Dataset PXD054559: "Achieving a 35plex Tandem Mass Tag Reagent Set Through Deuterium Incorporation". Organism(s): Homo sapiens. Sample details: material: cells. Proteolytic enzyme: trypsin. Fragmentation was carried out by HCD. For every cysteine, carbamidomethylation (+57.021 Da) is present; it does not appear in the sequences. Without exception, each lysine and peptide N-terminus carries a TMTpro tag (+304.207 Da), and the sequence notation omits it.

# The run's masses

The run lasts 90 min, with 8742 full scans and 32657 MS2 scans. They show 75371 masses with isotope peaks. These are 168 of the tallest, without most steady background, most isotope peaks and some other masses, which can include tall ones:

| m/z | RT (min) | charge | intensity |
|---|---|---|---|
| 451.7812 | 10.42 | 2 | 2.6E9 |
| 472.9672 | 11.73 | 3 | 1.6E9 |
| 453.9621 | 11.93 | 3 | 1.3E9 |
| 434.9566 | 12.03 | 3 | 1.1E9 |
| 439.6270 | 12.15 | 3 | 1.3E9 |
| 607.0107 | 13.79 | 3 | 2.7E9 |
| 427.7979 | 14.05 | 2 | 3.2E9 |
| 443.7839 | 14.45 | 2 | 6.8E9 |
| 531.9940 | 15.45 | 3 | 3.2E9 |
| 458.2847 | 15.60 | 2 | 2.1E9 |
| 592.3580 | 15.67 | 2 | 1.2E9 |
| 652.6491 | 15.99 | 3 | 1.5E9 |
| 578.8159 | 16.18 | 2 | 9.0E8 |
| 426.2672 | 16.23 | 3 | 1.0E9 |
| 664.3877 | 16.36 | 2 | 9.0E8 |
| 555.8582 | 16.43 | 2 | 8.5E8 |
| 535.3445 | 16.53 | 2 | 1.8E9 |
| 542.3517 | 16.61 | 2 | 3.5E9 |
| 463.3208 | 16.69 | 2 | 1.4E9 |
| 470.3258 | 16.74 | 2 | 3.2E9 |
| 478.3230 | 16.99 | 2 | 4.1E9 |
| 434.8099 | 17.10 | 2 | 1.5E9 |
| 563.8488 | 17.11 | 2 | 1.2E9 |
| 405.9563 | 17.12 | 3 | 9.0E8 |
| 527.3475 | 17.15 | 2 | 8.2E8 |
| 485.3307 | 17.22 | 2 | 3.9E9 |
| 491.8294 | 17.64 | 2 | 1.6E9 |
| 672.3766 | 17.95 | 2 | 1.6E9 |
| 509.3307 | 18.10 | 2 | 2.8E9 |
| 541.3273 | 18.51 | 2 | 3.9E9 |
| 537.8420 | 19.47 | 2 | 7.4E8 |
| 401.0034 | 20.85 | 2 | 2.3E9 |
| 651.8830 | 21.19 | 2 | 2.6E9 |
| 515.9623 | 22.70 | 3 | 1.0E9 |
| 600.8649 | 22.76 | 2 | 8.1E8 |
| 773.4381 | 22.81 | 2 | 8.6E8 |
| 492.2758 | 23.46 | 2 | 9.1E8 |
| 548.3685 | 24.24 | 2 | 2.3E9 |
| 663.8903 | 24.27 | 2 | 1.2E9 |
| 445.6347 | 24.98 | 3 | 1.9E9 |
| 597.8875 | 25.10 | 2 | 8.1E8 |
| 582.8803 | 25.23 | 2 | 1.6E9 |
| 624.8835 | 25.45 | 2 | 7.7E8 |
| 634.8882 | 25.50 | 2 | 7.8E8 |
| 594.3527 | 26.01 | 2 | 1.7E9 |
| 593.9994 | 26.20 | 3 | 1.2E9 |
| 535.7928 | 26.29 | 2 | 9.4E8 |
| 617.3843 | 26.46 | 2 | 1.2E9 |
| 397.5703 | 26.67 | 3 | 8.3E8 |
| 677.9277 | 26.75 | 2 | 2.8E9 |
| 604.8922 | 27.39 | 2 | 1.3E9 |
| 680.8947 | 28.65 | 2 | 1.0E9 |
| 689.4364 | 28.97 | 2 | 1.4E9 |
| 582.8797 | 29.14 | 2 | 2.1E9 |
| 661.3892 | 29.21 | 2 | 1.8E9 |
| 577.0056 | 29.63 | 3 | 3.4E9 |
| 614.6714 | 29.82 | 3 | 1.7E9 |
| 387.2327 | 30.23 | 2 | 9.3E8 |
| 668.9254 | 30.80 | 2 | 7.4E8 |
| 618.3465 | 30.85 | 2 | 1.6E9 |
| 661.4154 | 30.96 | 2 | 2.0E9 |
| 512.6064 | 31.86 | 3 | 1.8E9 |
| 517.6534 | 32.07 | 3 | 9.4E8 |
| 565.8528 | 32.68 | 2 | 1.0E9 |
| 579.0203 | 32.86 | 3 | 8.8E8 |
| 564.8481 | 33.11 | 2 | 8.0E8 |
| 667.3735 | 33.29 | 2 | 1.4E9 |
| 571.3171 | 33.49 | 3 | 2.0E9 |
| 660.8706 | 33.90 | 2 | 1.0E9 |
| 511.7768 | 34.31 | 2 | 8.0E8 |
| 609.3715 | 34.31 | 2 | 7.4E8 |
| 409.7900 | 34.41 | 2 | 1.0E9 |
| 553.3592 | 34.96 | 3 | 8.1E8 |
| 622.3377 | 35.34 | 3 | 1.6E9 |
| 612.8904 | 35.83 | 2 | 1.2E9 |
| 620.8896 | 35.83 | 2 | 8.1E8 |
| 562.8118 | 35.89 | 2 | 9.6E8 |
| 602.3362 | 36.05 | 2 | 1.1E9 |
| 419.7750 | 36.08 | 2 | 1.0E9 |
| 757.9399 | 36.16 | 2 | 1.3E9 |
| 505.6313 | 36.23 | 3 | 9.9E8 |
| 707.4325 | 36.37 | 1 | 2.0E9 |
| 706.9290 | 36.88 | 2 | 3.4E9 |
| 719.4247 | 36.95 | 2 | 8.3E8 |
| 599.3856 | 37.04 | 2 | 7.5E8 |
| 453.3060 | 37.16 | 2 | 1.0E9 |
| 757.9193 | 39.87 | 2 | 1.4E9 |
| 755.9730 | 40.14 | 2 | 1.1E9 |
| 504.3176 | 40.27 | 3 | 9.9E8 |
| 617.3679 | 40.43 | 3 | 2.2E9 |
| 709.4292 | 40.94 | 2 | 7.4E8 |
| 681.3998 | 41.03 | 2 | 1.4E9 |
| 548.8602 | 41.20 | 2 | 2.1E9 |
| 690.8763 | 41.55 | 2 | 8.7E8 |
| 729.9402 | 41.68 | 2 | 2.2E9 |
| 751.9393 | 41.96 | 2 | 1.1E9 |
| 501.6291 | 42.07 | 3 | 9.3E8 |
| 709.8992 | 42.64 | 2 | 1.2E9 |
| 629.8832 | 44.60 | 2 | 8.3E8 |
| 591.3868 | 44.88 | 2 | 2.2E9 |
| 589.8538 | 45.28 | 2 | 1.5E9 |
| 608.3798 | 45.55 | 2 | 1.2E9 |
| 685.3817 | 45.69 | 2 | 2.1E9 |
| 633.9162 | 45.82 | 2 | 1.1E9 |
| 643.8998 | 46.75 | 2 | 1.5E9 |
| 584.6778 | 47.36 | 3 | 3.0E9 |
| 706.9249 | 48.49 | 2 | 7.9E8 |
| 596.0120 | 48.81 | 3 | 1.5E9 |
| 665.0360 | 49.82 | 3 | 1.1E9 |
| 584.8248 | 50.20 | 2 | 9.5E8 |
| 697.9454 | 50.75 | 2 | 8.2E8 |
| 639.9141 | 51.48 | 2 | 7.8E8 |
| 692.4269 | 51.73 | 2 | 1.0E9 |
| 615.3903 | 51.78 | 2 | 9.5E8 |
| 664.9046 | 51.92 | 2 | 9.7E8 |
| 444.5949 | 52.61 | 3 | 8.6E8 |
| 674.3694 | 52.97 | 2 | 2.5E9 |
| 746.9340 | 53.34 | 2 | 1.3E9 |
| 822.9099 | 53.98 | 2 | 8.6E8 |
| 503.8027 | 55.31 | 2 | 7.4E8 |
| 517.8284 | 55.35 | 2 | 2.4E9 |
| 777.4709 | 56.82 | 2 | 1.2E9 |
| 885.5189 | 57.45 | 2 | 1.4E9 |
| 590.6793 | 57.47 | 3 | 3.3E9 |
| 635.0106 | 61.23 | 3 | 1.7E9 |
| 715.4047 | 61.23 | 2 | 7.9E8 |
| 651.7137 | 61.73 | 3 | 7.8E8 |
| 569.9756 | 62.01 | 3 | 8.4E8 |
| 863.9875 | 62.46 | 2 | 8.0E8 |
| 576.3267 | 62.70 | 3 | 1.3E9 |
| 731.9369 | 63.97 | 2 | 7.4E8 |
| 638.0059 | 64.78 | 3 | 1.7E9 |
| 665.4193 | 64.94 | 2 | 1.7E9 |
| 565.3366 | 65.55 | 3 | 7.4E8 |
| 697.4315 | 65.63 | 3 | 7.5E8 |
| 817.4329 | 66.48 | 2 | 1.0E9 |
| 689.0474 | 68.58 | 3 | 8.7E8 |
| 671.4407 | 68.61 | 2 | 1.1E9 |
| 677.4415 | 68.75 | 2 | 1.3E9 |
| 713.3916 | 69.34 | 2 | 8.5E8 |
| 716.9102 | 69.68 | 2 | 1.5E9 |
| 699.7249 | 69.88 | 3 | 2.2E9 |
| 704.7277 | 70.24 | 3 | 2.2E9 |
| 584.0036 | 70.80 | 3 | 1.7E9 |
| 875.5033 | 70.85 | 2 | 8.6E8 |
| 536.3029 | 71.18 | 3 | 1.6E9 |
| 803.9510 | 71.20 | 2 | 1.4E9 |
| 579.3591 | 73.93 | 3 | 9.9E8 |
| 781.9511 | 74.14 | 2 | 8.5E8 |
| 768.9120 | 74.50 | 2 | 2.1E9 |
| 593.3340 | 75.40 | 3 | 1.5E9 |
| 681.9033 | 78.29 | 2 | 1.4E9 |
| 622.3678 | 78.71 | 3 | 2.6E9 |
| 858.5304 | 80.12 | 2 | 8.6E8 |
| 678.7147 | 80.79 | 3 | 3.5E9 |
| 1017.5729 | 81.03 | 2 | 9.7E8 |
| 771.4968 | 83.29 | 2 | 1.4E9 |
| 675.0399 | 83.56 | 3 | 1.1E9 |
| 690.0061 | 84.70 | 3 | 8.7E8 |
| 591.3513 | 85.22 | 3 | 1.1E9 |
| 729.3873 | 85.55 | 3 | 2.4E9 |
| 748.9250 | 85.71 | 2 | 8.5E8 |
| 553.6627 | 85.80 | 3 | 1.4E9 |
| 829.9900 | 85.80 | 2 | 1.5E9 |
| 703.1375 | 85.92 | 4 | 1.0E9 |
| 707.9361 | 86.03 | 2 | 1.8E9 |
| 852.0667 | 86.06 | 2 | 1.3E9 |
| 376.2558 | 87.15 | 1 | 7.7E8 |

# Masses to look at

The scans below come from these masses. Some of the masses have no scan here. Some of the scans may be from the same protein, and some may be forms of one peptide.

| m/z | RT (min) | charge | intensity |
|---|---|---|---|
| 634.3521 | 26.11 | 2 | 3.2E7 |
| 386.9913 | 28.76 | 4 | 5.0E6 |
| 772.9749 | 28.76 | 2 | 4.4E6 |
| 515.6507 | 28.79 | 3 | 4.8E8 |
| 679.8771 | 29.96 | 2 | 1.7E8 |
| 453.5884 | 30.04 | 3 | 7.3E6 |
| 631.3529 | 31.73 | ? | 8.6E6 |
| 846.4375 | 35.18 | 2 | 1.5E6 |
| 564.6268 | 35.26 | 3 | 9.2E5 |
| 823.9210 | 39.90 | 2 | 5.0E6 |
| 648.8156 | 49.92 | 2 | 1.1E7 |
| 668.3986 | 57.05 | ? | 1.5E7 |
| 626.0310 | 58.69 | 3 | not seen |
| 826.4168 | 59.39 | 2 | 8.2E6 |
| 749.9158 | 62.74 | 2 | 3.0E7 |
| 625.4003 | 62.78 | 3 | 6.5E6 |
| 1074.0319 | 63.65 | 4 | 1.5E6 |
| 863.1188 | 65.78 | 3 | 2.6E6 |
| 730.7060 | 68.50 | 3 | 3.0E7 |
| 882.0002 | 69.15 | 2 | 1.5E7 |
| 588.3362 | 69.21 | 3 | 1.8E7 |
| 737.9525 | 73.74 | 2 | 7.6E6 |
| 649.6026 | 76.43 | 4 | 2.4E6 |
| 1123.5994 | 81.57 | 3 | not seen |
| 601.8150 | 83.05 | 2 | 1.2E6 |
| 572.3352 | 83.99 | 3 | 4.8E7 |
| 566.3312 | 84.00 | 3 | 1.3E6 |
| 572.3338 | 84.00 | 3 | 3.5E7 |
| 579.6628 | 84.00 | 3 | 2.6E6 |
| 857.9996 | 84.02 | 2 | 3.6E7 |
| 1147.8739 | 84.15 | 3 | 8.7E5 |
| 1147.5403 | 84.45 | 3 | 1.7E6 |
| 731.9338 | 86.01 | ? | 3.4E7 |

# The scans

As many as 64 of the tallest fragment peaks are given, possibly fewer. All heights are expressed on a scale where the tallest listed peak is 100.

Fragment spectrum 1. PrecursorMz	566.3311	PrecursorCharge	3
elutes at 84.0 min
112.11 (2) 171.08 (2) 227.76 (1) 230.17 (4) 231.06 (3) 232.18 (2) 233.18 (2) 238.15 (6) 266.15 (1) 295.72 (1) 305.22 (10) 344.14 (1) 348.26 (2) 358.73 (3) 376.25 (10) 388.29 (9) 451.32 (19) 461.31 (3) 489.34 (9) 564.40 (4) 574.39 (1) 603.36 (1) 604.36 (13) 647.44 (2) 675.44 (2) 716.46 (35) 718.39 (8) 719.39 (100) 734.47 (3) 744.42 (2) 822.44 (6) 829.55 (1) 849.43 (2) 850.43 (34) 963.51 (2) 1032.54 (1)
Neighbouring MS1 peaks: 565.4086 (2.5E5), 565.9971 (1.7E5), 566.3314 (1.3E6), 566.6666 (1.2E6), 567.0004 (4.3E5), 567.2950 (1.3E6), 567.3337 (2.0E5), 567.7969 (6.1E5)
Marked peaks: {"451.32": "y1 +K", "564.40": "y2 +L", "647.44": "y3 +T[Dehydrated]", "734.47": "y4 +S", "376.25": "b1 +A", "489.34": "b2 +L", "604.36": "b3 +D", "719.39": "b4 +D", "850.43": "b5 +M", "963.51": "b6 +I", "716.46": "y4-H2O", "358.73": "y4-H2O(2+)", "829.55": "y5-H2O", "1032.54": "b7-H2O", "348.26": "a1", "822.44": "a5", "171.08": "int. ST[Dehydrated]", "231.06": "int. DD", "344.14": "int. LDD", "305.22": "cleaved tag"}
Proposed peptides:
1. ALDDMIST[Dehydrated]LK (75%)
2. ALDDMIS[Dehydrated]TLK (15%)
The fragments leave the site open.
Protein: T-complex protein 1 subunit gamma (CCT3, P49368)

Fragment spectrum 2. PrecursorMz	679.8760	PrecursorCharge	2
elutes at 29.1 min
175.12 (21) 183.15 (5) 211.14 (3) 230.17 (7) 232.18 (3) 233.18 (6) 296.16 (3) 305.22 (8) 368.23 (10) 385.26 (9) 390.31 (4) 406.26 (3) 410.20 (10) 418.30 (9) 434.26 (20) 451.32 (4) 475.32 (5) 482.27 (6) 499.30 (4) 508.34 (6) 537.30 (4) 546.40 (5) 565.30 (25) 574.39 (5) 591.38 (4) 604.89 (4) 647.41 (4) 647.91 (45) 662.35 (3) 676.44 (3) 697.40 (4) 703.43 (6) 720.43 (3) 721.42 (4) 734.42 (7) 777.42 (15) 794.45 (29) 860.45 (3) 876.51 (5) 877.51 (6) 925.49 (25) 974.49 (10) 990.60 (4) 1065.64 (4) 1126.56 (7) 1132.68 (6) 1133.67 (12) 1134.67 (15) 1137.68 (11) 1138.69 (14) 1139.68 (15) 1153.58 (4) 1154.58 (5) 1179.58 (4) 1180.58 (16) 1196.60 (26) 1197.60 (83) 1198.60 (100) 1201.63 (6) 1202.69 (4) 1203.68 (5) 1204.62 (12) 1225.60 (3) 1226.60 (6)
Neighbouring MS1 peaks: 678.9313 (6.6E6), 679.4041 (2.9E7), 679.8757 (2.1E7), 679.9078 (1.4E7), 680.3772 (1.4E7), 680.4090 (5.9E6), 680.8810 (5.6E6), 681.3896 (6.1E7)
Marked peaks: {"175.12": "y1 +R", "385.26": "y3 +PI", "499.30": "y4 +N", "697.40": "y6 +PT", "794.45": "y7 +P", "925.49": "y8 +M", "434.26": "b1 +E", "565.30": "b2 +M", "662.35": "b3 +P", "860.45": "b5 +PT", "974.49": "b6 +N", "368.23": "y3-NH3", "482.27": "y4-NH3", "777.42": "y7-NH3", "406.26": "a1", "537.30": "a2", "296.16": "int. PPT", "410.20": "int. PPTN", "305.22": "cleaved tag"}
Proposed peptides:
1. EMPPTNPIR (99%)
Protein: 14-3-3 protein sigma (SFN, P31947)

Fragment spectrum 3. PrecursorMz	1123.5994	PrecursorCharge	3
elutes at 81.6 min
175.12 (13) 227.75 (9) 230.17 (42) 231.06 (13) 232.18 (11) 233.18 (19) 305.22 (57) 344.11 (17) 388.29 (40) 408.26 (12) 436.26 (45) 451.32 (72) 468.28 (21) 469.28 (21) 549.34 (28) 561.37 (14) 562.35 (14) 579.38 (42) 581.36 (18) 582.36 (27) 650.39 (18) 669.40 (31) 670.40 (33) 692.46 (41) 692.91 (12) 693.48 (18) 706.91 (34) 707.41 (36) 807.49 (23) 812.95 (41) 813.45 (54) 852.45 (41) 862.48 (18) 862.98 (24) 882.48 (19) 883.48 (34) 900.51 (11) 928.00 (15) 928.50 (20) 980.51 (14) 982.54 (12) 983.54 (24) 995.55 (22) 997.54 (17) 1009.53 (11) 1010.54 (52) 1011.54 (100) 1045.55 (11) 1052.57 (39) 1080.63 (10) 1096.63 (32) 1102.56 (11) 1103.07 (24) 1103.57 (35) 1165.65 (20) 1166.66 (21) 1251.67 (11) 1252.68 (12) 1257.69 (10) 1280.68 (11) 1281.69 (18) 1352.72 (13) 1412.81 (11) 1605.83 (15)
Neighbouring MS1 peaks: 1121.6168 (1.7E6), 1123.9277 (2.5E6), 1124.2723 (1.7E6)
Marked peaks: {"451.32": "y1 +K", "579.38": "y2 +Q", "692.46": "y3 +I", "807.49": "y4 +D", "995.55": "y6 +GM", "1052.57": "y7 +G", "1165.65": "y8 +I", "1280.68": "y9 +D", "436.26": "b1 +M", "549.34": "b2 +L", "650.39": "b3 +T", "852.45": "b5 +SD", "980.51": "b6 +Q", "1412.81": "b7 +K", "706.91": "b7(2+)", "812.95": "b9(2+) +PD", "862.48": "b10(2+) +V", "928.00": "b11(2+) +M", "1009.53": "b12(2+) +Y", "1102.56": "b14(2+) +AD", "561.37": "y2-H2O", "562.35": "y2-NH3", "408.26": "a1", "305.22": "cleaved tag", "707.41": "b7(2+) iso1", "813.45": "b9(2+) iso1", "862.98": "b10(2+) iso1", "928.50": "b11(2+) iso1", "1103.07": "b14(2+) iso1", "1103.57": "b14(2+) iso2", "1166.66": "y8 iso1"}
Proposed peptides:
1. MLTSDQKPDVMYADIGGMDIQK (99%)
Protein: 26S proteasome regulatory subunit 6B (PSMC4, P43686)

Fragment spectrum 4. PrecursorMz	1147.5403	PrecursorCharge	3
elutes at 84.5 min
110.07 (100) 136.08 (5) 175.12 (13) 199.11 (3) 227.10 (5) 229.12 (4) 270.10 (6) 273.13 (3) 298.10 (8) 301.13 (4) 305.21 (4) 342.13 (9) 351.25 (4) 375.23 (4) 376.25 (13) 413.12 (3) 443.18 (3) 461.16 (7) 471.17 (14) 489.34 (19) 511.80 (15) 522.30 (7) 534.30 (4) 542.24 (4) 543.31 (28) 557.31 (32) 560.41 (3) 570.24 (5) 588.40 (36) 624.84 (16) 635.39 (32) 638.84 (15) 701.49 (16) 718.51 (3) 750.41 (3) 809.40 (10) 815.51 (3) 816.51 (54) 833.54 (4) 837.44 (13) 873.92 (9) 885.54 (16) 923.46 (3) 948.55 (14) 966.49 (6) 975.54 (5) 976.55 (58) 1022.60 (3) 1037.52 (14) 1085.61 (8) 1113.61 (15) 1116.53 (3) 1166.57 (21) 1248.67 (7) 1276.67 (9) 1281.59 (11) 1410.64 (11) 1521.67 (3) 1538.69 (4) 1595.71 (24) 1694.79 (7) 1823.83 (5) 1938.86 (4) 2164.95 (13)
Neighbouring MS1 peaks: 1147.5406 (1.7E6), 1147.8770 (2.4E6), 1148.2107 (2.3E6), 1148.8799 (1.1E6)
Marked peaks: {"175.12": "y1 +R", "375.23": "y3 +SI", "522.30": "y4 +F", "635.39": "y5 +I", "750.41": "y6 +D", "837.44": "y7 +S", "966.49": "y8 +E", "1037.52": "y9 +A", "1166.57": "y10 +E", "1281.59": "y11 +D", "1410.64": "y12 +E", "1538.69": "y13 +Q", "1595.71": "y14 +G", "1694.79": "y15 +V", "1823.83": "y16 +E", "1938.86": "y17 +D", "2164.95": "y19 +PE", "376.25": "b1 +A", "489.34": "b2 +L", "588.40": "b3 +V", "701.49": "b4 +L", "816.51": "b5 +D", "976.55": "b6 +C", "1113.61": "b7 +H", "557.31": "b7(2+)", "1276.67": "b8 +Y", "638.84": "b8(2+)", "809.40": "b11(2+) +PED", "873.92": "b12(2+) +E", "923.46": "b13(2+) +V", "1521.67": "y13-NH3", "560.41": "a3", "948.55": "a6", "1085.61": "a7", "1248.67": "a8", "199.11": "int. PE-CO", "227.10": "int. PE", "229.12": "int. LD", "270.10": "int. CH-CO", "273.13": "int. HY-CO", "298.10": "int. CH", "301.13": "int. HY", "342.13": "int. PED", "413.12": "int. DCH", "461.16": "int. CHY", "471.17": "int. PEDE", "570.24": "int. PEDEV", "110.07": "imm(H)", "136.08": "imm(Y)", "305.21": "cleaved tag"}
Proposed peptides:
1. ALVLDCHYPEDEVGQEDEAESDIFSIR (99%)
Protein: Complement component 1 Q subcomponent-binding protein, mitochondrial (C1QBP, Q07021)

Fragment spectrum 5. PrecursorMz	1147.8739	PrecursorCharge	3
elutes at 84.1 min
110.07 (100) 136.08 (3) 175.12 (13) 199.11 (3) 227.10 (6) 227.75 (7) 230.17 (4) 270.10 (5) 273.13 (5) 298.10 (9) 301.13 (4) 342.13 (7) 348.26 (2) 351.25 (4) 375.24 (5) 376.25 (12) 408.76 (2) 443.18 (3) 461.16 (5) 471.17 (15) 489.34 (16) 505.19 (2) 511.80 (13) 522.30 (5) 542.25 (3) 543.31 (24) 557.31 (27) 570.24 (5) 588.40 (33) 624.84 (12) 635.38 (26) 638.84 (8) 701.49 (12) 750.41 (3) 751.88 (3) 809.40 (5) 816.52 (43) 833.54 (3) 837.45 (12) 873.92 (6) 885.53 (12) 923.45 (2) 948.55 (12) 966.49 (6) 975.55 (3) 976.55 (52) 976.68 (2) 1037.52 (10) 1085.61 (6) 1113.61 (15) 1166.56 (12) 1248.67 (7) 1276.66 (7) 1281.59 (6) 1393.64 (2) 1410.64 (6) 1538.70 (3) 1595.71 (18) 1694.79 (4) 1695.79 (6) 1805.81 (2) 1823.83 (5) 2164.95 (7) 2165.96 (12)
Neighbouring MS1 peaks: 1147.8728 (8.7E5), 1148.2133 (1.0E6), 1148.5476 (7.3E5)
Marked peaks: {"175.12": "y1 +R", "375.24": "y3 +SI", "522.30": "y4 +F", "635.38": "y5 +I", "750.41": "y6 +D", "837.45": "y7 +S", "966.49": "y8 +E", "1037.52": "y9 +A", "1166.56": "y10 +E", "1281.59": "y11 +D", "1410.64": "y12 +E", "1538.70": "y13 +Q", "1595.71": "y14 +G", "1694.79": "y15 +V", "1823.83": "y16 +E", "2164.95": "y19 +PED", "376.25": "b1 +A", "489.34": "b2 +L", "588.40": "b3 +V", "701.49": "b4 +L", "816.52": "b5 +D", "976.55": "b6 +C", "1113.61": "b7 +H", "557.31": "b7(2+)", "1276.66": "b8 +Y", "638.84": "b8(2+)", "751.88": "b10(2+) +PE", "809.40": "b11(2+) +D", "873.92": "b12(2+) +E", "923.45": "b13(2+) +V", "1805.81": "y16-H2O", "348.26": "a1", "948.55": "a6", "1085.61": "a7", "1248.67": "a8", "199.11": "int. PE-CO", "227.10": "int. PE", "270.10": "int. CH-CO", "273.13": "int. HY-CO", "298.10": "int. CH", "301.13": "int. HY", "342.13": "int. PED", "461.16": "int. CHY", "471.17": "int. PEDE", "505.19": "int. YPED", "570.24": "int. PEDEV", "110.07": "imm(H)", "136.08": "imm(Y)", "1695.79": "y15 iso1", "2165.96": "y19 iso1"}
Proposed peptides:
1. ALVLDCHYPEDEVGQEDEAESDIFSIR at M+1 (90%)
Protein: Complement component 1 Q subcomponent-binding protein, mitochondrial (C1QBP, Q07021)

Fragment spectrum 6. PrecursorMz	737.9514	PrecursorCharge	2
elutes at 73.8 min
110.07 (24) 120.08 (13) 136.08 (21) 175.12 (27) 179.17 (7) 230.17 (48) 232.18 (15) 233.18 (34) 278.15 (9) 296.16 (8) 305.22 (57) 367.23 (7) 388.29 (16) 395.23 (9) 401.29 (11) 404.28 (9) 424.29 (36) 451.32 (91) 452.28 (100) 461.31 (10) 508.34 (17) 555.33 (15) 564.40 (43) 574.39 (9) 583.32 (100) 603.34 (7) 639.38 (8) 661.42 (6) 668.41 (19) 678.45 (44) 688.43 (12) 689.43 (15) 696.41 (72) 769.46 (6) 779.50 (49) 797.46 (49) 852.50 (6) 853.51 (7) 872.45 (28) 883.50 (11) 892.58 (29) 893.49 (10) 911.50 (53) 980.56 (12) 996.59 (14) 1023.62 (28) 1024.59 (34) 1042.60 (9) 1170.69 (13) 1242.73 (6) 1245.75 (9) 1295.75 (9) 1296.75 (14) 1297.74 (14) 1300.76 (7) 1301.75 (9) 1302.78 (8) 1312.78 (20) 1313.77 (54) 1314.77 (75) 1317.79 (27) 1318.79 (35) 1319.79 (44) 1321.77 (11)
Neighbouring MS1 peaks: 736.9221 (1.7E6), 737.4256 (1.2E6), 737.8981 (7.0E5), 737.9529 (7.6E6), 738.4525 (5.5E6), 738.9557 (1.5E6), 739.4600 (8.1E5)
Marked peaks: {"451.32": "y1 +K", "564.40": "y2 +L", "678.45": "y3 +N", "779.50": "y4 +T", "892.58": "y5 +L", "1023.62": "y6 +M", "452.28": "b1 +F", "583.32": "b2 +M", "696.41": "b3 +L", "797.46": "b4 +T", "911.50": "b5 +N", "1024.59": "b6 +L", "661.42": "y3-NH3", "893.49": "b5-H2O", "424.29": "a1", "555.33": "a2", "668.41": "a3", "769.46": "a4", "883.50": "a5", "996.59": "a6", "120.08": "imm(F)", "305.22": "cleaved tag"}
Proposed peptides:
1. FMLTNLK (99%)
Protein: Beclin-1 (BECN1, Q14457)

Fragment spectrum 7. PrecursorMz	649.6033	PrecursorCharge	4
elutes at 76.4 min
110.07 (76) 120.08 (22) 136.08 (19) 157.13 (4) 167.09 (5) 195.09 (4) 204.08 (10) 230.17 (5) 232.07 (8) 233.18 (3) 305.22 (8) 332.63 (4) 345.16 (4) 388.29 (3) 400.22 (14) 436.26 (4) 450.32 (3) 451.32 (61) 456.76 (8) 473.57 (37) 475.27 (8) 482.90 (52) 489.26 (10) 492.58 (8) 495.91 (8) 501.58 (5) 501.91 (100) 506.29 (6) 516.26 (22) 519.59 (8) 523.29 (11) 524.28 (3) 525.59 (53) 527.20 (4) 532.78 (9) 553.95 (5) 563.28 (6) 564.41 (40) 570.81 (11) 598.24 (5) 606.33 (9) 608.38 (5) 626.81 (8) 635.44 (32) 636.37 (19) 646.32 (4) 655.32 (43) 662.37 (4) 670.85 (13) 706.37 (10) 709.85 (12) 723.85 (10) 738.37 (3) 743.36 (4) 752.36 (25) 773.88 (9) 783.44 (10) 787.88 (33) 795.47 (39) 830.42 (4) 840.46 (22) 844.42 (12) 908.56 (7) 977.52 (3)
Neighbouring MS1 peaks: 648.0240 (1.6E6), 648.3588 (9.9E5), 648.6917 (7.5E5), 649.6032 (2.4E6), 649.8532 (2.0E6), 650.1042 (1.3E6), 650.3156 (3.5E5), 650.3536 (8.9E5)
Marked peaks: {"451.32": "y1 +K", "564.41": "y2 +L", "635.44": "y3 +A", "795.47": "y4 +C", "908.56": "y5 +I", "436.26": "b1 +M", "523.29": "b2 +S", "636.37": "b3 +I", "783.44": "b4 +F", "840.46": "b5 +G", "977.52": "b6 +H", "489.26": "b6(2+)", "532.78": "b7(2+) +S", "626.81": "b9(2+) +MG", "655.32": "b10(2+) +G", "723.85": "b11(2+) +H", "482.90": "b11(3+)", "752.36": "b12(2+) +G", "501.91": "b12(3+)", "787.88": "b13(2+) +A", "525.59": "b13(3+)", "844.42": "b14(2+) +L", "563.28": "b14(3+)", "646.32": "b10-H2O(2+)", "743.36": "b12-H2O(2+)", "608.38": "a3", "167.09": "int. GH-CO", "195.09": "int. GH", "204.08": "int. CA-CO", "232.07": "int. CA", "345.16": "int. ICA", "110.07": "imm(H)", "120.08": "imm(F)", "305.22": "cleaved tag"}
Proposed peptides:
1. MSIFGHSMGGHGALICALK (99%)
Protein: S-formylglutathione hydrolase (ESD, P10768)

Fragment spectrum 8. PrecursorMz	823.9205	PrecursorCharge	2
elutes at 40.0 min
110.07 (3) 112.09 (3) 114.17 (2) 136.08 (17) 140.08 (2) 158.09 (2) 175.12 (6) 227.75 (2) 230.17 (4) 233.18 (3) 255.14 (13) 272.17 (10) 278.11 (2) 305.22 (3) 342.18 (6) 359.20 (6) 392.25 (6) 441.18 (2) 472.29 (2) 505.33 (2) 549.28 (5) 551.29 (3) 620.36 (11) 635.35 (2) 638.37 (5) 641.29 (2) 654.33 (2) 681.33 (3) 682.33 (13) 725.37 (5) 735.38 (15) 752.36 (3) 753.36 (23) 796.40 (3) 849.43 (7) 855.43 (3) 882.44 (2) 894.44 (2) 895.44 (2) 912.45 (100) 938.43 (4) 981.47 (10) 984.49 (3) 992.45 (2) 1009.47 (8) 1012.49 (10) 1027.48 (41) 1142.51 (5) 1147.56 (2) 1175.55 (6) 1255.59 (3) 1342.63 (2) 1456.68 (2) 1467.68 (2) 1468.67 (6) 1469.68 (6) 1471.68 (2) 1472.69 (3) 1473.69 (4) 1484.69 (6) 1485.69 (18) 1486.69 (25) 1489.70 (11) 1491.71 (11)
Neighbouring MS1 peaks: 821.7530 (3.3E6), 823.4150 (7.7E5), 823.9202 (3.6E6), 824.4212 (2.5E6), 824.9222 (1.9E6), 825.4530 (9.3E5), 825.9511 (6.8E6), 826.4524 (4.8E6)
Marked peaks: {"175.12": "y1 +R", "272.17": "y2 +P", "359.20": "y3 +S", "472.29": "y4 +I", "635.35": "y5 +Y", "855.43": "y7 +GY", "912.45": "y8 +G", "1027.48": "y9 +N[Deamidated]", "1142.51": "y10 +D", "1255.59": "y11 +L", "392.25": "b1 +S", "505.33": "b2 +L", "620.36": "b3 +D", "735.38": "b4 +N[Deamidated]", "849.43": "b6 +GG", "1012.49": "b7 +Y", "1175.55": "b8 +Y", "158.09": "y1-NH3", "255.14": "y2-NH3", "342.18": "y3-NH3", "894.44": "y8-H2O", "895.44": "y8-NH3", "1009.47": "y9-H2O", "984.49": "a7", "1147.56": "a8", "278.11": "int. GGY", "441.18": "int. GGYY", "112.09": "imm(R-NH3)", "136.08": "imm(Y)", "305.22": "cleaved tag"}
Proposed peptides:
1. SLDN[Deamidated]GGYYISPR (99%)
Protein: Tyrosine-protein kinase Lyn (LYN, P07948)

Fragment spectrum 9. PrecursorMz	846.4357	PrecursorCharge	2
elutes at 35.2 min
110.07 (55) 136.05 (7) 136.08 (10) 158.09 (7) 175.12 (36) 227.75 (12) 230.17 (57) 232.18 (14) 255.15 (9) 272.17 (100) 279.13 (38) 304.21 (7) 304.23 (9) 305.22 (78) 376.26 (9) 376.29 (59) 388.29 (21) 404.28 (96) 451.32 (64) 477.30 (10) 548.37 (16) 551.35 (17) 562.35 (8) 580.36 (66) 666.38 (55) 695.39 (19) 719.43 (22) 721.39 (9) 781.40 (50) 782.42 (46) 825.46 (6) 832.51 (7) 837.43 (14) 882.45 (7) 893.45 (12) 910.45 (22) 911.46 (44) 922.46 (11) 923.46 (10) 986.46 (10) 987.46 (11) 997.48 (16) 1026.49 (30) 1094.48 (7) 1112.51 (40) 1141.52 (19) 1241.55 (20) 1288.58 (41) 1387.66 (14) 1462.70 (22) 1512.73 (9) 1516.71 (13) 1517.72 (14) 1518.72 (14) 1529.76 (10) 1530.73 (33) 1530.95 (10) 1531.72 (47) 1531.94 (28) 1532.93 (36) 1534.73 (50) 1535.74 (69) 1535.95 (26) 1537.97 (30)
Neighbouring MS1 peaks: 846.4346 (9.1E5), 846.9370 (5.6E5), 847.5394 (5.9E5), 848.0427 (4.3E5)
Marked peaks: {"451.32": "y1 +K", "580.36": "y2 +E", "695.39": "y3 +D", "782.42": "y4 +S", "911.46": "y5 +E", "1026.49": "y6 +D", "1141.52": "y7 +D", "1288.58": "y8 +F", "404.28": "b1 +V", "551.35": "b2 +F", "666.38": "b3 +D", "781.40": "b4 +D", "910.45": "b5 +E", "997.48": "b6 +S", "1112.51": "b7 +D", "1241.55": "b8 +E", "562.35": "y2-H2O", "893.45": "y5-H2O", "376.29": "a1", "882.45": "a5", "837.43": "precursor-H2O(2+)", "305.22": "cleaved tag"}
Proposed peptides:
1. VFDDESDEK (99%)
Protein: 17S U2 SnRNP complex component HTATSF1 (HTATSF1, O43719)

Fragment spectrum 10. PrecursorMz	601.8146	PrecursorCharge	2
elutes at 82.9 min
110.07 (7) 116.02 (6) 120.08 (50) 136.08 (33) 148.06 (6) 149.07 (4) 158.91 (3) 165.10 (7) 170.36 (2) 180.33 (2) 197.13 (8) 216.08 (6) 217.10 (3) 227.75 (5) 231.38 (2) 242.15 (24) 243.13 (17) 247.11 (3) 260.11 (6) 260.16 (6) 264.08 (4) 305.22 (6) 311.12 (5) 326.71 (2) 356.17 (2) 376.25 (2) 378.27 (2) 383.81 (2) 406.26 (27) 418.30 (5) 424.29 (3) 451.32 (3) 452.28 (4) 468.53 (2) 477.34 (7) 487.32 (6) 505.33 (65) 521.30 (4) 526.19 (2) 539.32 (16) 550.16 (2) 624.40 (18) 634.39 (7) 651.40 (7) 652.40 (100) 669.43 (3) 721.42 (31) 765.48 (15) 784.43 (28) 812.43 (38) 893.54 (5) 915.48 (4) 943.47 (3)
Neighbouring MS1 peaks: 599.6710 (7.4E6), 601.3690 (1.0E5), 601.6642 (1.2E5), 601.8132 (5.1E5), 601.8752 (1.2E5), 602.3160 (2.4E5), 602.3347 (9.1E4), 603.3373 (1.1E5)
Marked peaks: {"260.16": "y2 +QL", "406.26": "b1 +T", "505.33": "b2 +V", "652.40": "b3 +F", "812.43": "b4 +C", "943.47": "b5 +M", "242.15": "y2-H2O", "243.13": "y2-NH3", "487.32": "b2-H2O", "634.39": "b3-H2O", "378.27": "a1", "477.34": "a2", "624.40": "a3", "784.43": "a4", "915.48": "a5", "260.11": "int. MQ", "120.08": "imm(F)", "305.22": "cleaved tag"}
Proposed peptides:
1. TVFCMQL (95%)
Protein: RNA-binding protein 39 (RBM39, Q14498) (or a close relative)

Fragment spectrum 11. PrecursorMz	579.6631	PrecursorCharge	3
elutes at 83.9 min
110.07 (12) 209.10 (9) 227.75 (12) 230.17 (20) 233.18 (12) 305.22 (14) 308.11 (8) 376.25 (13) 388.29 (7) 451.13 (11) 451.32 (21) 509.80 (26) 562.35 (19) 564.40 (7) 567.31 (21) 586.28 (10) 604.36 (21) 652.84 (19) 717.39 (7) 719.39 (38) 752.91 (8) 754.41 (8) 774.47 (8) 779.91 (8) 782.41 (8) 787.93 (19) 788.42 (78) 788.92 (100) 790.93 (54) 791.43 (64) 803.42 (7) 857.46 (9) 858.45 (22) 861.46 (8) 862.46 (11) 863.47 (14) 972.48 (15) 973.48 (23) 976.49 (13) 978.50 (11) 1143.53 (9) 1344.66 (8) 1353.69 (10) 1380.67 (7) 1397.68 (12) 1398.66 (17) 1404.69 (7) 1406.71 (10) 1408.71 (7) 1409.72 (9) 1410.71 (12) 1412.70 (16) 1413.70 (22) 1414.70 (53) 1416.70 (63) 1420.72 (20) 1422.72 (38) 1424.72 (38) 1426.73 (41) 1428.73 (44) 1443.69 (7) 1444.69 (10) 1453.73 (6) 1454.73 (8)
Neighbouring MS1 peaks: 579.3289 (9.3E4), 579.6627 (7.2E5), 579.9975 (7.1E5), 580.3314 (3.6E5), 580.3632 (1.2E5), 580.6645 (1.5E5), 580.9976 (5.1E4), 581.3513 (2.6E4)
Marked peaks: none made
Proposed peptides: unknown

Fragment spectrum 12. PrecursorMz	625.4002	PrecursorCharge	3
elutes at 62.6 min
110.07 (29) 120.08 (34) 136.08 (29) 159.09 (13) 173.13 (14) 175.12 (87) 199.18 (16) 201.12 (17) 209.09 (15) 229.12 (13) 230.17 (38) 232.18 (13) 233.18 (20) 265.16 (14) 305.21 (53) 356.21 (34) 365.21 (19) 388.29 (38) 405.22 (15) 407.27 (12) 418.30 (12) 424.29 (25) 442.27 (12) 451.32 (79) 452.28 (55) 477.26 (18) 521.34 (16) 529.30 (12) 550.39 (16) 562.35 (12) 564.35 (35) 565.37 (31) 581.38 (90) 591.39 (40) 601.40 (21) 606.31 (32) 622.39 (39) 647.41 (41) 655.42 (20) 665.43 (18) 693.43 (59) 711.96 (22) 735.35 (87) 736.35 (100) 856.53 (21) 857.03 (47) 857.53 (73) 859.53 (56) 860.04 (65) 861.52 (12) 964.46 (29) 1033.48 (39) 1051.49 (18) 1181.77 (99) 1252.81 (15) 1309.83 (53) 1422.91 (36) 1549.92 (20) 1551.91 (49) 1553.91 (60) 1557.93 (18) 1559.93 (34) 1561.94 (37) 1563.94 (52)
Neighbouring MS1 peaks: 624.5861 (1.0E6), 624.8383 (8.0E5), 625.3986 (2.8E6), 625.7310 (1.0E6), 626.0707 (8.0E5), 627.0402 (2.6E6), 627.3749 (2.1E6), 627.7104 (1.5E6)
Marked peaks: {"175.12": "y1 +R", "581.38": "y5", "1181.77": "y8 +PAK", "591.39": "y8(2+)", "1252.81": "y9 +A", "1309.83": "y10 +G", "655.42": "y10(2+)", "1422.91": "y11 +L", "711.96": "y11(2+)", "452.28": "b1 +F", "565.37": "b2 +L", "622.39": "b3 +G", "693.43": "b4 +A", "861.52": "b6 +PA", "647.41": "b7(2+) +K", "564.35": "y5-NH3", "424.29": "a1", "665.43": "a4", "407.27": "int. PPLV", "601.40": "int. PAK", "120.08": "imm(F)", "305.21": "cleaved tag"}
Proposed peptides:
1. FLGAPAKPPLVR (99%)
Protein: Signal transducer and activator of transcription 6 (STAT6, P42226)

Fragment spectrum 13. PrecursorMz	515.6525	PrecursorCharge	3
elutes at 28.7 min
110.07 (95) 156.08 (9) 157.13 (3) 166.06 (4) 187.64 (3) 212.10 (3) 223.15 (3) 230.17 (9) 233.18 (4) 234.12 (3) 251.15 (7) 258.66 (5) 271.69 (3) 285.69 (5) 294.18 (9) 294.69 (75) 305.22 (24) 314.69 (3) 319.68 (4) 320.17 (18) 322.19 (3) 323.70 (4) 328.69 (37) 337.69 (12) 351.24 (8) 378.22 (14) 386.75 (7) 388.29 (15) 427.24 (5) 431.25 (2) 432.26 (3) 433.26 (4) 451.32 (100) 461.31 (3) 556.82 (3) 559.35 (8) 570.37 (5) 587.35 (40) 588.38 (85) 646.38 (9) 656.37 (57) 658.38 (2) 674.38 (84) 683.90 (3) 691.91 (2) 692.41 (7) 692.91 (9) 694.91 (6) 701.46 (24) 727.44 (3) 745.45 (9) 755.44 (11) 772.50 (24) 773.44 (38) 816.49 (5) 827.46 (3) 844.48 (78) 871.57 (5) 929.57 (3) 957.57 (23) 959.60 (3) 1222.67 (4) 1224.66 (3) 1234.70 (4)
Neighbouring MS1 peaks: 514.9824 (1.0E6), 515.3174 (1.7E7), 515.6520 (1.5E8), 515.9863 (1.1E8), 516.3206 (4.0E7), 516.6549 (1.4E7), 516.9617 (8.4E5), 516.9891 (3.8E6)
Marked peaks: {"451.32": "y1 +K", "588.38": "y2 +H", "294.69": "y2(2+)", "701.46": "y3 +L", "351.24": "y3(2+)", "772.50": "y4 +A", "386.75": "y4(2+)", "871.57": "y5 +V", "587.35": "b3 +PNA", "674.38": "b4 +S", "773.44": "b5 +V", "844.48": "b6 +A", "957.57": "b7 +L", "570.37": "y2-H2O", "656.37": "b4-H2O", "755.44": "b5-H2O", "827.46": "b6-NH3", "559.35": "a3", "646.38": "a4", "745.45": "a5", "816.49": "a6", "929.57": "a7", "223.15": "int. LH-CO", "251.15": "int. LH", "322.19": "int. ALH", "110.07": "imm(H)", "305.22": "cleaved tag"}
Proposed peptides:
1. PNASVALHK (99%)
Protein: 26S proteasome regulatory subunit 6B (PSMC4, P43686)

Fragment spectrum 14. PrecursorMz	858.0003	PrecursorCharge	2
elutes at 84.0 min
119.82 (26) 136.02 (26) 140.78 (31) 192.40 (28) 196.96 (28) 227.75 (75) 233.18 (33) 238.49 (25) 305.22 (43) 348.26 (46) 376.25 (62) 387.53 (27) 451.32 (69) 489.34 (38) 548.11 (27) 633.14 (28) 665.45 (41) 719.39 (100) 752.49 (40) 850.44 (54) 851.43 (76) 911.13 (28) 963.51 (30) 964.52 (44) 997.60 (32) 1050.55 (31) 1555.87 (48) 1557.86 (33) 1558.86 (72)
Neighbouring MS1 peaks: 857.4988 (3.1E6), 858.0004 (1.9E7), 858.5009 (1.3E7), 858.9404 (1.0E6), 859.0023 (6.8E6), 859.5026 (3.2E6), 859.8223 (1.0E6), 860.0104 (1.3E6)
Marked peaks: {"451.32": "y1 +K", "665.45": "y3 +TL", "752.49": "y4 +S", "376.25": "b1 +A", "489.34": "b2 +L", "719.39": "b4 +DD", "850.44": "b5 +M", "1050.55": "b7 +IS", "348.26": "a1", "305.22": "cleaved tag"}
Proposed peptides:
1. ALDDMISTLK (99%)
Protein: T-complex protein 1 subunit gamma (CCT3, P49368)

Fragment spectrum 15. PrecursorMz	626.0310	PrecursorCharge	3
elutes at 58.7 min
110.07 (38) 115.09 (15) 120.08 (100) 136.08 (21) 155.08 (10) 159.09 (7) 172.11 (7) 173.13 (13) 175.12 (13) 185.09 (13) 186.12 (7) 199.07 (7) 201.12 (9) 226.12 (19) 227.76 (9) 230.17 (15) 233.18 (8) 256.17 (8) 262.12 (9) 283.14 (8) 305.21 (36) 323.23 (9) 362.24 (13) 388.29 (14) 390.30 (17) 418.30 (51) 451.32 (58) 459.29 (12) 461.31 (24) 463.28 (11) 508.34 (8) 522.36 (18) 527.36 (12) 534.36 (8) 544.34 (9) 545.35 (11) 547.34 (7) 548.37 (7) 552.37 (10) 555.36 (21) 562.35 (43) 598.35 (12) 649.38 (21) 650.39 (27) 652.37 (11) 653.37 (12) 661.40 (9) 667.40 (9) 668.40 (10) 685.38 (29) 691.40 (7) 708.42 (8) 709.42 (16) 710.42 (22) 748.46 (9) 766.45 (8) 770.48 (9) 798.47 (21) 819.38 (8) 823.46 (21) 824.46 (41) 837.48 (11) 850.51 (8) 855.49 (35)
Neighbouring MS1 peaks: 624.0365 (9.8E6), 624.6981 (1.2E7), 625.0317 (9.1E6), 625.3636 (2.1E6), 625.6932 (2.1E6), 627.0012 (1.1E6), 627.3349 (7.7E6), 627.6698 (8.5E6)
Marked peaks: {"451.32": "y1 +K", "548.37": "y2 +P", "855.49": "y5 +YSG", "362.24": "b1 +G", "837.48": "y5-H2O", "136.08": "imm(Y)", "305.21": "cleaved tag"}
Proposed peptides:
1. GRYRSPYSGPK (50%)
Protein: RNA-binding protein 39 (RBM39, Q14498), if the peptide is right

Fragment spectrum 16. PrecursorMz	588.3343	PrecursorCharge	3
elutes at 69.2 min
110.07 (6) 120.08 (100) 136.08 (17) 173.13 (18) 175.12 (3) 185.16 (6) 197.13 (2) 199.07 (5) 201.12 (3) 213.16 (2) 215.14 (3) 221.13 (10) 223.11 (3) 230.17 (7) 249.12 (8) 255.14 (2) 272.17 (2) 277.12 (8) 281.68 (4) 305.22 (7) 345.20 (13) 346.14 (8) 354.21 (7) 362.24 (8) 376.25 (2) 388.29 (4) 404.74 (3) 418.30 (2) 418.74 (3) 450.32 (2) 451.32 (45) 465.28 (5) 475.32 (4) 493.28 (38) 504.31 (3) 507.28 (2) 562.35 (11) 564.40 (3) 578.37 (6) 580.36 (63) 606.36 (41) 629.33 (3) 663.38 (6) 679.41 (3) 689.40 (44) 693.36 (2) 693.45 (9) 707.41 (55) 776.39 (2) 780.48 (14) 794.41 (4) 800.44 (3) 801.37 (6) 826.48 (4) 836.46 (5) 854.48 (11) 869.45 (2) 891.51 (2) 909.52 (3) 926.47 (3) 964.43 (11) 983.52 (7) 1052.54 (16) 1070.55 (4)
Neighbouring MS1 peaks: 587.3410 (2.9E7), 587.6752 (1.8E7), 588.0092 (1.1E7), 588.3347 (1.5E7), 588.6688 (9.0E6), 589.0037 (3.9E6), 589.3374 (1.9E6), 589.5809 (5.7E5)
Marked peaks: {"451.32": "y1 +K", "580.36": "y2 +E", "693.45": "y3 +I", "780.48": "y4 +S", "909.52": "y5 +E", "362.24": "b1 +G", "493.28": "b2 +M", "606.36": "b3 +I", "707.41": "b4 +T", "854.48": "b5 +F", "983.52": "b6 +E", "1070.55": "b7 +S", "562.35": "y2-H2O", "281.68": "y2-H2O(2+)", "891.51": "y5-H2O", "689.40": "b4-H2O", "836.46": "b5-H2O", "1052.54": "b7-H2O", "465.28": "a2", "578.37": "a3", "679.41": "a4", "826.48": "a5", "173.13": "int. SI-CO", "197.13": "int. IT-H2O", "201.12": "int. SI", "215.14": "int. IT", "221.13": "int. TF-CO", "249.12": "int. TF", "277.12": "int. FE", "120.08": "imm(F)", "305.22": "cleaved tag"}
Proposed peptides:
1. GMITFESIEK (99%)
Protein: Plasminogen receptor (KT) (PLGRKT, Q9HBL7)

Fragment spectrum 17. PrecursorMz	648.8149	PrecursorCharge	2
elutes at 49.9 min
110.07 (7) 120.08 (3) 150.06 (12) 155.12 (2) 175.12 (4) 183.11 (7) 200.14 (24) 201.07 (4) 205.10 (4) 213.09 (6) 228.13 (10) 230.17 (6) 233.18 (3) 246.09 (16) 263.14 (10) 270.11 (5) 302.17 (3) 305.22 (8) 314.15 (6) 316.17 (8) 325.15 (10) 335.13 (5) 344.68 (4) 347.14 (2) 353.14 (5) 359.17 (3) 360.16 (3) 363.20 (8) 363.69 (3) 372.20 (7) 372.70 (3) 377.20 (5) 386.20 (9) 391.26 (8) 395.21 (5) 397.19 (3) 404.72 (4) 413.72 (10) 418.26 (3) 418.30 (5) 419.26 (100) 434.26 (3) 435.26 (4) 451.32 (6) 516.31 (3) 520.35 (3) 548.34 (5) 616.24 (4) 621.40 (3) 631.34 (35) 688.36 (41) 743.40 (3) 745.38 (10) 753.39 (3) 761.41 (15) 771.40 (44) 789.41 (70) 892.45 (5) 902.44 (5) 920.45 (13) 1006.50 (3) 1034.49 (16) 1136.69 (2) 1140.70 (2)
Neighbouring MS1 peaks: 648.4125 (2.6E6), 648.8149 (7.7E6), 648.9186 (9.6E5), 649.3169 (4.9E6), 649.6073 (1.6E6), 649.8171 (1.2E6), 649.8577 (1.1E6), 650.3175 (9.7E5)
Marked peaks: {"150.06": "y1 +M", "263.14": "y2 +L", "419.26": "b1 +N", "516.31": "b2 +P", "631.34": "b3 +D", "688.36": "b4 +G", "789.41": "b5 +T", "920.45": "b6 +M", "1034.49": "b7 +N", "359.17": "y3-H2O", "360.16": "y3-NH3", "771.40": "b5-H2O", "902.44": "b6-H2O", "391.26": "a1", "761.41": "a5", "892.45": "a6", "1006.50": "a7", "200.14": "int. NL-CO", "213.09": "int. PD", "228.13": "int. NL", "246.09": "int. MN", "270.11": "int. PDG", "347.14": "int. TMN", "616.24": "int. PDGTMN", "305.22": "cleaved tag"}
Proposed peptides:
1. NPDGTMNLM (99%)
Protein: SUMO-conjugating enzyme UBC9 (UBE2I, P63279)

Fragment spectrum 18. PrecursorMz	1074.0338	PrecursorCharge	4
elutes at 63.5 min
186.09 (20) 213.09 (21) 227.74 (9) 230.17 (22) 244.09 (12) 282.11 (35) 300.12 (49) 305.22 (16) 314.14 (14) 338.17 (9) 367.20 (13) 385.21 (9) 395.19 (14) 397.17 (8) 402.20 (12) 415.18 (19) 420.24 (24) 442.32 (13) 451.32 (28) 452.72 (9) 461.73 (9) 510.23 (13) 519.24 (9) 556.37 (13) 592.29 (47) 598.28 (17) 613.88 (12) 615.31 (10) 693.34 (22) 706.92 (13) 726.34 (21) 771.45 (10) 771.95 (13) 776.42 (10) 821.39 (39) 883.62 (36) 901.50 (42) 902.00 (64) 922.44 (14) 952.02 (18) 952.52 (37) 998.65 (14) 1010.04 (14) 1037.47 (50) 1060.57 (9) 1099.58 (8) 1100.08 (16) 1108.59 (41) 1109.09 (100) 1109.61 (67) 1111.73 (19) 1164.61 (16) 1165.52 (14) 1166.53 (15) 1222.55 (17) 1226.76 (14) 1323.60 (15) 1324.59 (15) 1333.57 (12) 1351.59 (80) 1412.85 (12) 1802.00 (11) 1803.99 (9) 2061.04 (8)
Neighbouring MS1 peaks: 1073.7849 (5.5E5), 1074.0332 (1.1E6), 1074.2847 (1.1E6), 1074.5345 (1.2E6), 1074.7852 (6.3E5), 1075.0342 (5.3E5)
Marked peaks: {"451.32": "y1 +K", "883.62": "y2 +K", "442.32": "y2(2+)", "998.65": "y3 +D", "1111.73": "y4 +L", "556.37": "y4(2+)", "1226.76": "y5 +D", "613.88": "y5(2+)", "1412.85": "y6 +W", "706.92": "y6(2+)", "771.45": "y7(2+) +E", "1802.00": "y9 +PY", "901.50": "y9(2+)", "952.02": "y10(2+) +T", "1108.59": "y13(2+) +PTD", "420.24": "b1 +D", "592.29": "b3 +GD", "693.34": "b4 +T", "821.39": "b5 +Q", "922.44": "b6 +T", "1037.47": "b7 +D", "1222.55": "b10 +AGG", "1351.59": "b11 +E", "1099.58": "y13-H2O(2+)", "1100.08": "y13-NH3(2+)", "1333.57": "b11-H2O", "1323.60": "a11", "186.09": "int. GQ", "213.09": "int. PD", "244.09": "int. DAG", "282.11": "int. PDS-H2O", "300.12": "int. PDS", "314.14": "int. PTD", "415.18": "int. PTDT", "598.28": "int. PDSLGQ", "305.22": "cleaved tag", "771.95": "y7(2+) iso1", "902.00": "y9(2+) iso1", "952.52": "y10(2+) iso1", "1109.09": "y13(2+) iso1", "1324.59": "a11 iso1"}
Proposed peptides:
1. DGDTQTDAGGEPDSLGQQPTDTPYEWDLDKK at M+1 (98%)
Protein: 17S U2 SnRNP complex component HTATSF1 (HTATSF1, O43719)

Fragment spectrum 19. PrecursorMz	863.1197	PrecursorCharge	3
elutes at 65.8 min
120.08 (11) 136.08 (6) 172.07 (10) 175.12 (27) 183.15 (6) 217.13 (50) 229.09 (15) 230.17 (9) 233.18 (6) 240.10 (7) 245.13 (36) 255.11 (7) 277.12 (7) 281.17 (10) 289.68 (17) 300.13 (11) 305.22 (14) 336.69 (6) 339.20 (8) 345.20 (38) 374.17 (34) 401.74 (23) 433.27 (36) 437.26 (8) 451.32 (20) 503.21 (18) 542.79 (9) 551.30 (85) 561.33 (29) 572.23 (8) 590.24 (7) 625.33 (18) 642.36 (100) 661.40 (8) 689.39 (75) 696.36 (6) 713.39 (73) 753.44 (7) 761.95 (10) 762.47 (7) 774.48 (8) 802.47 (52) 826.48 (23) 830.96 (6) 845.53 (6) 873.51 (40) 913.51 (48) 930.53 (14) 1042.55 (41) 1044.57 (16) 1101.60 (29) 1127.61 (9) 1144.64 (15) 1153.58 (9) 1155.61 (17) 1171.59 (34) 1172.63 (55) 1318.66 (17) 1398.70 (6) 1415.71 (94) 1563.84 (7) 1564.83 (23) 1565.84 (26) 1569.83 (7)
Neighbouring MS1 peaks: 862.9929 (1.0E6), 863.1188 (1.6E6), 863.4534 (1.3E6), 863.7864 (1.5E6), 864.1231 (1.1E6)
Marked peaks: {"175.12": "y1 +R", "642.36": "y5", "713.39": "y6 +A", "826.48": "y7 +L", "913.51": "y8 +S", "1042.55": "y9 +E", "1171.59": "y10 +E", "1318.66": "y11 +F", "1415.71": "y12 +P", "433.27": "b1 +Q", "561.33": "b2 +Q", "689.39": "b3 +Q", "802.47": "b4 +L", "873.51": "b5 +A", "930.53": "b6 +G", "1044.57": "b7 +N", "1101.60": "b8 +G", "1172.63": "b9 +A", "625.33": "y5-NH3", "696.36": "y6-NH3", "1153.58": "y10-H2O", "1398.70": "y12-NH3", "1155.61": "b9-NH3", "661.40": "a3", "774.48": "a4", "1144.64": "a9", "172.07": "int. GN", "217.13": "int. PF-CO", "229.09": "int. GNG", "245.13": "int. PF", "277.12": "int. FE", "300.13": "int. AGNG", "339.20": "int. PLQ", "374.17": "int. PFE", "503.21": "int. PFEE", "590.24": "int. PFEES", "120.08": "imm(F)", "305.22": "cleaved tag"}
Proposed peptides:
1. QQQLAGNGAPFEESLAPLQER (99%)
Protein: Signal transducer and activator of transcription 6 (STAT6, P42226)

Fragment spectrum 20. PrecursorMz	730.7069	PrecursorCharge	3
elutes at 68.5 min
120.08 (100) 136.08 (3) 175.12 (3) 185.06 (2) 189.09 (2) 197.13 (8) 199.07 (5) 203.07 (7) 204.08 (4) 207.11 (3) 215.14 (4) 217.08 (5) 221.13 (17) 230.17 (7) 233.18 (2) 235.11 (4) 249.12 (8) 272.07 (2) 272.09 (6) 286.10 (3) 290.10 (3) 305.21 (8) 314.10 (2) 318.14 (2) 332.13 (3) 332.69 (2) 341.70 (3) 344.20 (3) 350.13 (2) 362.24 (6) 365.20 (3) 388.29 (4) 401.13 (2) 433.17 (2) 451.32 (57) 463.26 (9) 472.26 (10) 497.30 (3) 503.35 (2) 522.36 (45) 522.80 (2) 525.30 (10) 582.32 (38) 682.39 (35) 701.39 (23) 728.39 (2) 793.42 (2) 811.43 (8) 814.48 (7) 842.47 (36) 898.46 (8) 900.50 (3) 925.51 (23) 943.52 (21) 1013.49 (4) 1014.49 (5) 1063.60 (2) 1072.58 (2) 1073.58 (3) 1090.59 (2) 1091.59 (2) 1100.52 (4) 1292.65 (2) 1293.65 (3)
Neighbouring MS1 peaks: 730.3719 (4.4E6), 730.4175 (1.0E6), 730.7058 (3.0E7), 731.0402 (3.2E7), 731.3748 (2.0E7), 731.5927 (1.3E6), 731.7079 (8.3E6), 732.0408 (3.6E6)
Marked peaks: {"451.32": "y1 +K", "522.36": "y2 +A", "682.39": "y3 +C", "341.70": "y3(2+)", "811.43": "y4 +E", "898.46": "y5 +S", "1013.49": "y6 +D", "1100.52": "y7 +S", "362.24": "b1 +G", "525.30": "b2 +Y", "582.32": "b3 +G", "842.47": "b5 +FI", "943.52": "b6 +T", "1090.59": "b7 +F", "1292.65": "b9 +SD", "793.42": "y4-H2O", "925.51": "b6-H2O", "1072.58": "b7-H2O", "497.30": "a2", "814.48": "a5", "185.06": "int. SD-H2O", "189.09": "int. SE-CO", "197.13": "int. IT-H2O", "199.07": "int. SE-H2O", "203.07": "int. SD", "207.11": "int. FS-CO", "215.14": "int. IT", "217.08": "int. SE", "221.13": "int. TF-CO", "235.11": "int. FS", "249.12": "int. TF", "272.09": "int. SDS-H2O", "290.10": "int. SDS", "332.13": "int. FSD-H2O", "350.13": "int. FSD", "120.08": "imm(F)", "136.08": "imm(Y)", "305.21": "cleaved tag", "1014.49": "y6 iso1", "1091.59": "b7 iso1", "1293.65": "b9 iso1"}
Proposed peptides:
1. GYGFITFSDSECAK (99%)
Protein: RNA-binding protein 39 (RBM39, Q14498)

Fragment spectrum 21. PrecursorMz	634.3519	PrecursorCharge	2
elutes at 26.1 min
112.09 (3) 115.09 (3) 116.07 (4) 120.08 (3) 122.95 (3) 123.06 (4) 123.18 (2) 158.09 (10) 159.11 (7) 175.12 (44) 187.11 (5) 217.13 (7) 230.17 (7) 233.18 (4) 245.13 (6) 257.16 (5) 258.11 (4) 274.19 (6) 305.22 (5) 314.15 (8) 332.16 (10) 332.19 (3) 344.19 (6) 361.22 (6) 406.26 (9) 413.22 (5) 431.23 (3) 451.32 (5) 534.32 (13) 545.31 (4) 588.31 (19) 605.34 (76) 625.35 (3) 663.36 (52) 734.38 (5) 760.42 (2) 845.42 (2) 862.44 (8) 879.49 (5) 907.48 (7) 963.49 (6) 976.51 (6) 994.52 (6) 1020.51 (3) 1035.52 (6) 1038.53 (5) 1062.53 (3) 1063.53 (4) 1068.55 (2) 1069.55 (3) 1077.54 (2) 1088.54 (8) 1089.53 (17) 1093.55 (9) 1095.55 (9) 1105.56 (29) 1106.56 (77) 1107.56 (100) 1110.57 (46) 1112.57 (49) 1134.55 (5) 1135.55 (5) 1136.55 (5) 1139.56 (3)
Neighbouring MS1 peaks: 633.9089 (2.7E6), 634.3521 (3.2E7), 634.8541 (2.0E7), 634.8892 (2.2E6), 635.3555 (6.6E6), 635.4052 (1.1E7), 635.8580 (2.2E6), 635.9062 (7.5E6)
Marked peaks: {"175.12": "y1 +R", "274.19": "y2 +V", "361.22": "y3 +S", "605.34": "y5 +PF", "734.38": "y6 +E", "862.44": "y7 +Q", "406.26": "b1 +T", "534.32": "b2 +Q", "663.36": "b3 +E", "760.42": "b4 +P", "907.48": "b5 +F", "994.52": "b6 +S", "158.09": "y1-NH3", "257.16": "y2-NH3", "344.19": "y3-NH3", "588.31": "y5-NH3", "845.42": "y7-NH3", "976.51": "b6-H2O", "879.49": "a5", "625.35": "precursor-H2O(2+)", "314.15": "int. PFS-H2O", "332.16": "int. PFS", "431.23": "int. PFSV", "112.09": "imm(R-NH3)", "120.08": "imm(F)", "305.22": "cleaved tag"}
Proposed peptides:
1. TQEPFSVR (99%)
Protein: mRNA-capping enzyme (RNGTT, O60942)

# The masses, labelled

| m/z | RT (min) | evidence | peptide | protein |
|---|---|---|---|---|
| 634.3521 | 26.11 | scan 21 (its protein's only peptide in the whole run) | TQEPFSVR | RNGTT (rests on one peptide) |
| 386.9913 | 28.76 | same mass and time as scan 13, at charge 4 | PNASVALHK | PSMC4 |
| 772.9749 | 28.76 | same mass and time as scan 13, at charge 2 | PNASVALHK | PSMC4 |
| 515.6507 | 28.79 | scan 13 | PNASVALHK | PSMC4 |
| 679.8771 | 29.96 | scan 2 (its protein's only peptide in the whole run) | EMPPTNPIR | SFN (rests on one peptide) |
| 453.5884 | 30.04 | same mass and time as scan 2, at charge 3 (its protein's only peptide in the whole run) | EMPPTNPIR | SFN (rests on one peptide) |
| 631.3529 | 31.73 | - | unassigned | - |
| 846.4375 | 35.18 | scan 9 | VFDDESDEK | HTATSF1 |
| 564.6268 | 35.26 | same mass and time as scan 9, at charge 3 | VFDDESDEK | HTATSF1 |
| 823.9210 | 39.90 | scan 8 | SLDN[Deamidated]GGYYISPR | LYN |
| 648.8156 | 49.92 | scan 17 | NPDGTMNLM | UBE2I |
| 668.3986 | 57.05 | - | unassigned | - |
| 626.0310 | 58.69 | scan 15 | GRYRSPYSGPK (uncertain) | RBM39, if the peptide is right |
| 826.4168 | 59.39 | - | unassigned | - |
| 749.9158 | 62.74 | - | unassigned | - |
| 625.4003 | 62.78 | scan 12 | FLGAPAKPPLVR | STAT6 |
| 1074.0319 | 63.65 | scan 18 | DGDTQTDAGGEPDSLGQQPTDTPYEWDLDKK at M+1 | HTATSF1 |
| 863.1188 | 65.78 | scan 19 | QQQLAGNGAPFEESLAPLQER | STAT6 |
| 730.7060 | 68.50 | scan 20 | GYGFITFSDSECAK | RBM39 |
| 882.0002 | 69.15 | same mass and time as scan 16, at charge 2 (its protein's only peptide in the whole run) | GMITFESIEK | PLGRKT (rests on one peptide) |
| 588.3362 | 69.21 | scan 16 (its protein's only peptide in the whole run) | GMITFESIEK | PLGRKT (rests on one peptide) |
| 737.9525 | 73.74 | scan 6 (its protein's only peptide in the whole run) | FMLTNLK | BECN1 (rests on one peptide) |
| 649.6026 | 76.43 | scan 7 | MSIFGHSMGGHGALICALK | ESD |
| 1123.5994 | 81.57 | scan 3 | MLTSDQKPDVMYADIGGMDIQK | PSMC4 |
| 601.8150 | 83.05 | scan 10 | TVFCMQL | RBM39 (or a close relative) |
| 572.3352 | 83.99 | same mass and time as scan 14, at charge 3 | ALDDMISTLK | CCT3 |
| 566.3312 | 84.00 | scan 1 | ALDDMIST[Dehydrated]LK (site uncertain) | CCT3 |
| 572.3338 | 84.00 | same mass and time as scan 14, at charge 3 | ALDDMISTLK | CCT3 |
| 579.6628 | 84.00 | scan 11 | unassigned | - |
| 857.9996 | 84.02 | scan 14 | ALDDMISTLK | CCT3 |
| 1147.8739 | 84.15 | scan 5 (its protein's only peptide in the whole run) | ALVLDCHYPEDEVGQEDEAESDIFSIR at M+1 | C1QBP (rests on one peptide) |
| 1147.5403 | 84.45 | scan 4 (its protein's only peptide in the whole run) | ALVLDCHYPEDEVGQEDEAESDIFSIR | C1QBP (rests on one peptide) |
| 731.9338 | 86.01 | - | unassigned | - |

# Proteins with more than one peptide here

- Scans 3 and 13: 2 peptides of 26S proteasome regulatory subunit 6B (PSMC4, P43686). These scans cover residues 126-134 and 153-174 of its 418 residues.
- Scans 9 and 18: 2 peptides of 17S U2 SnRNP complex component HTATSF1 (HTATSF1, O43719). These scans cover residues 27-57 and 637-645 of its 755 residues.
- Scans 10 and 20: 2 peptides of RNA-binding protein 39 (RBM39, Q14498). These scans cover residues 154-160 and 292-305 of its 530 residues. 1 of the peptides could also come from a close relative. Scan 15 may belong here too.
- Scans 12 and 19: 2 peptides of Signal transducer and activator of transcription 6 (STAT6, P42226). These scans cover residues 207-227 and 301-312 of its 847 residues.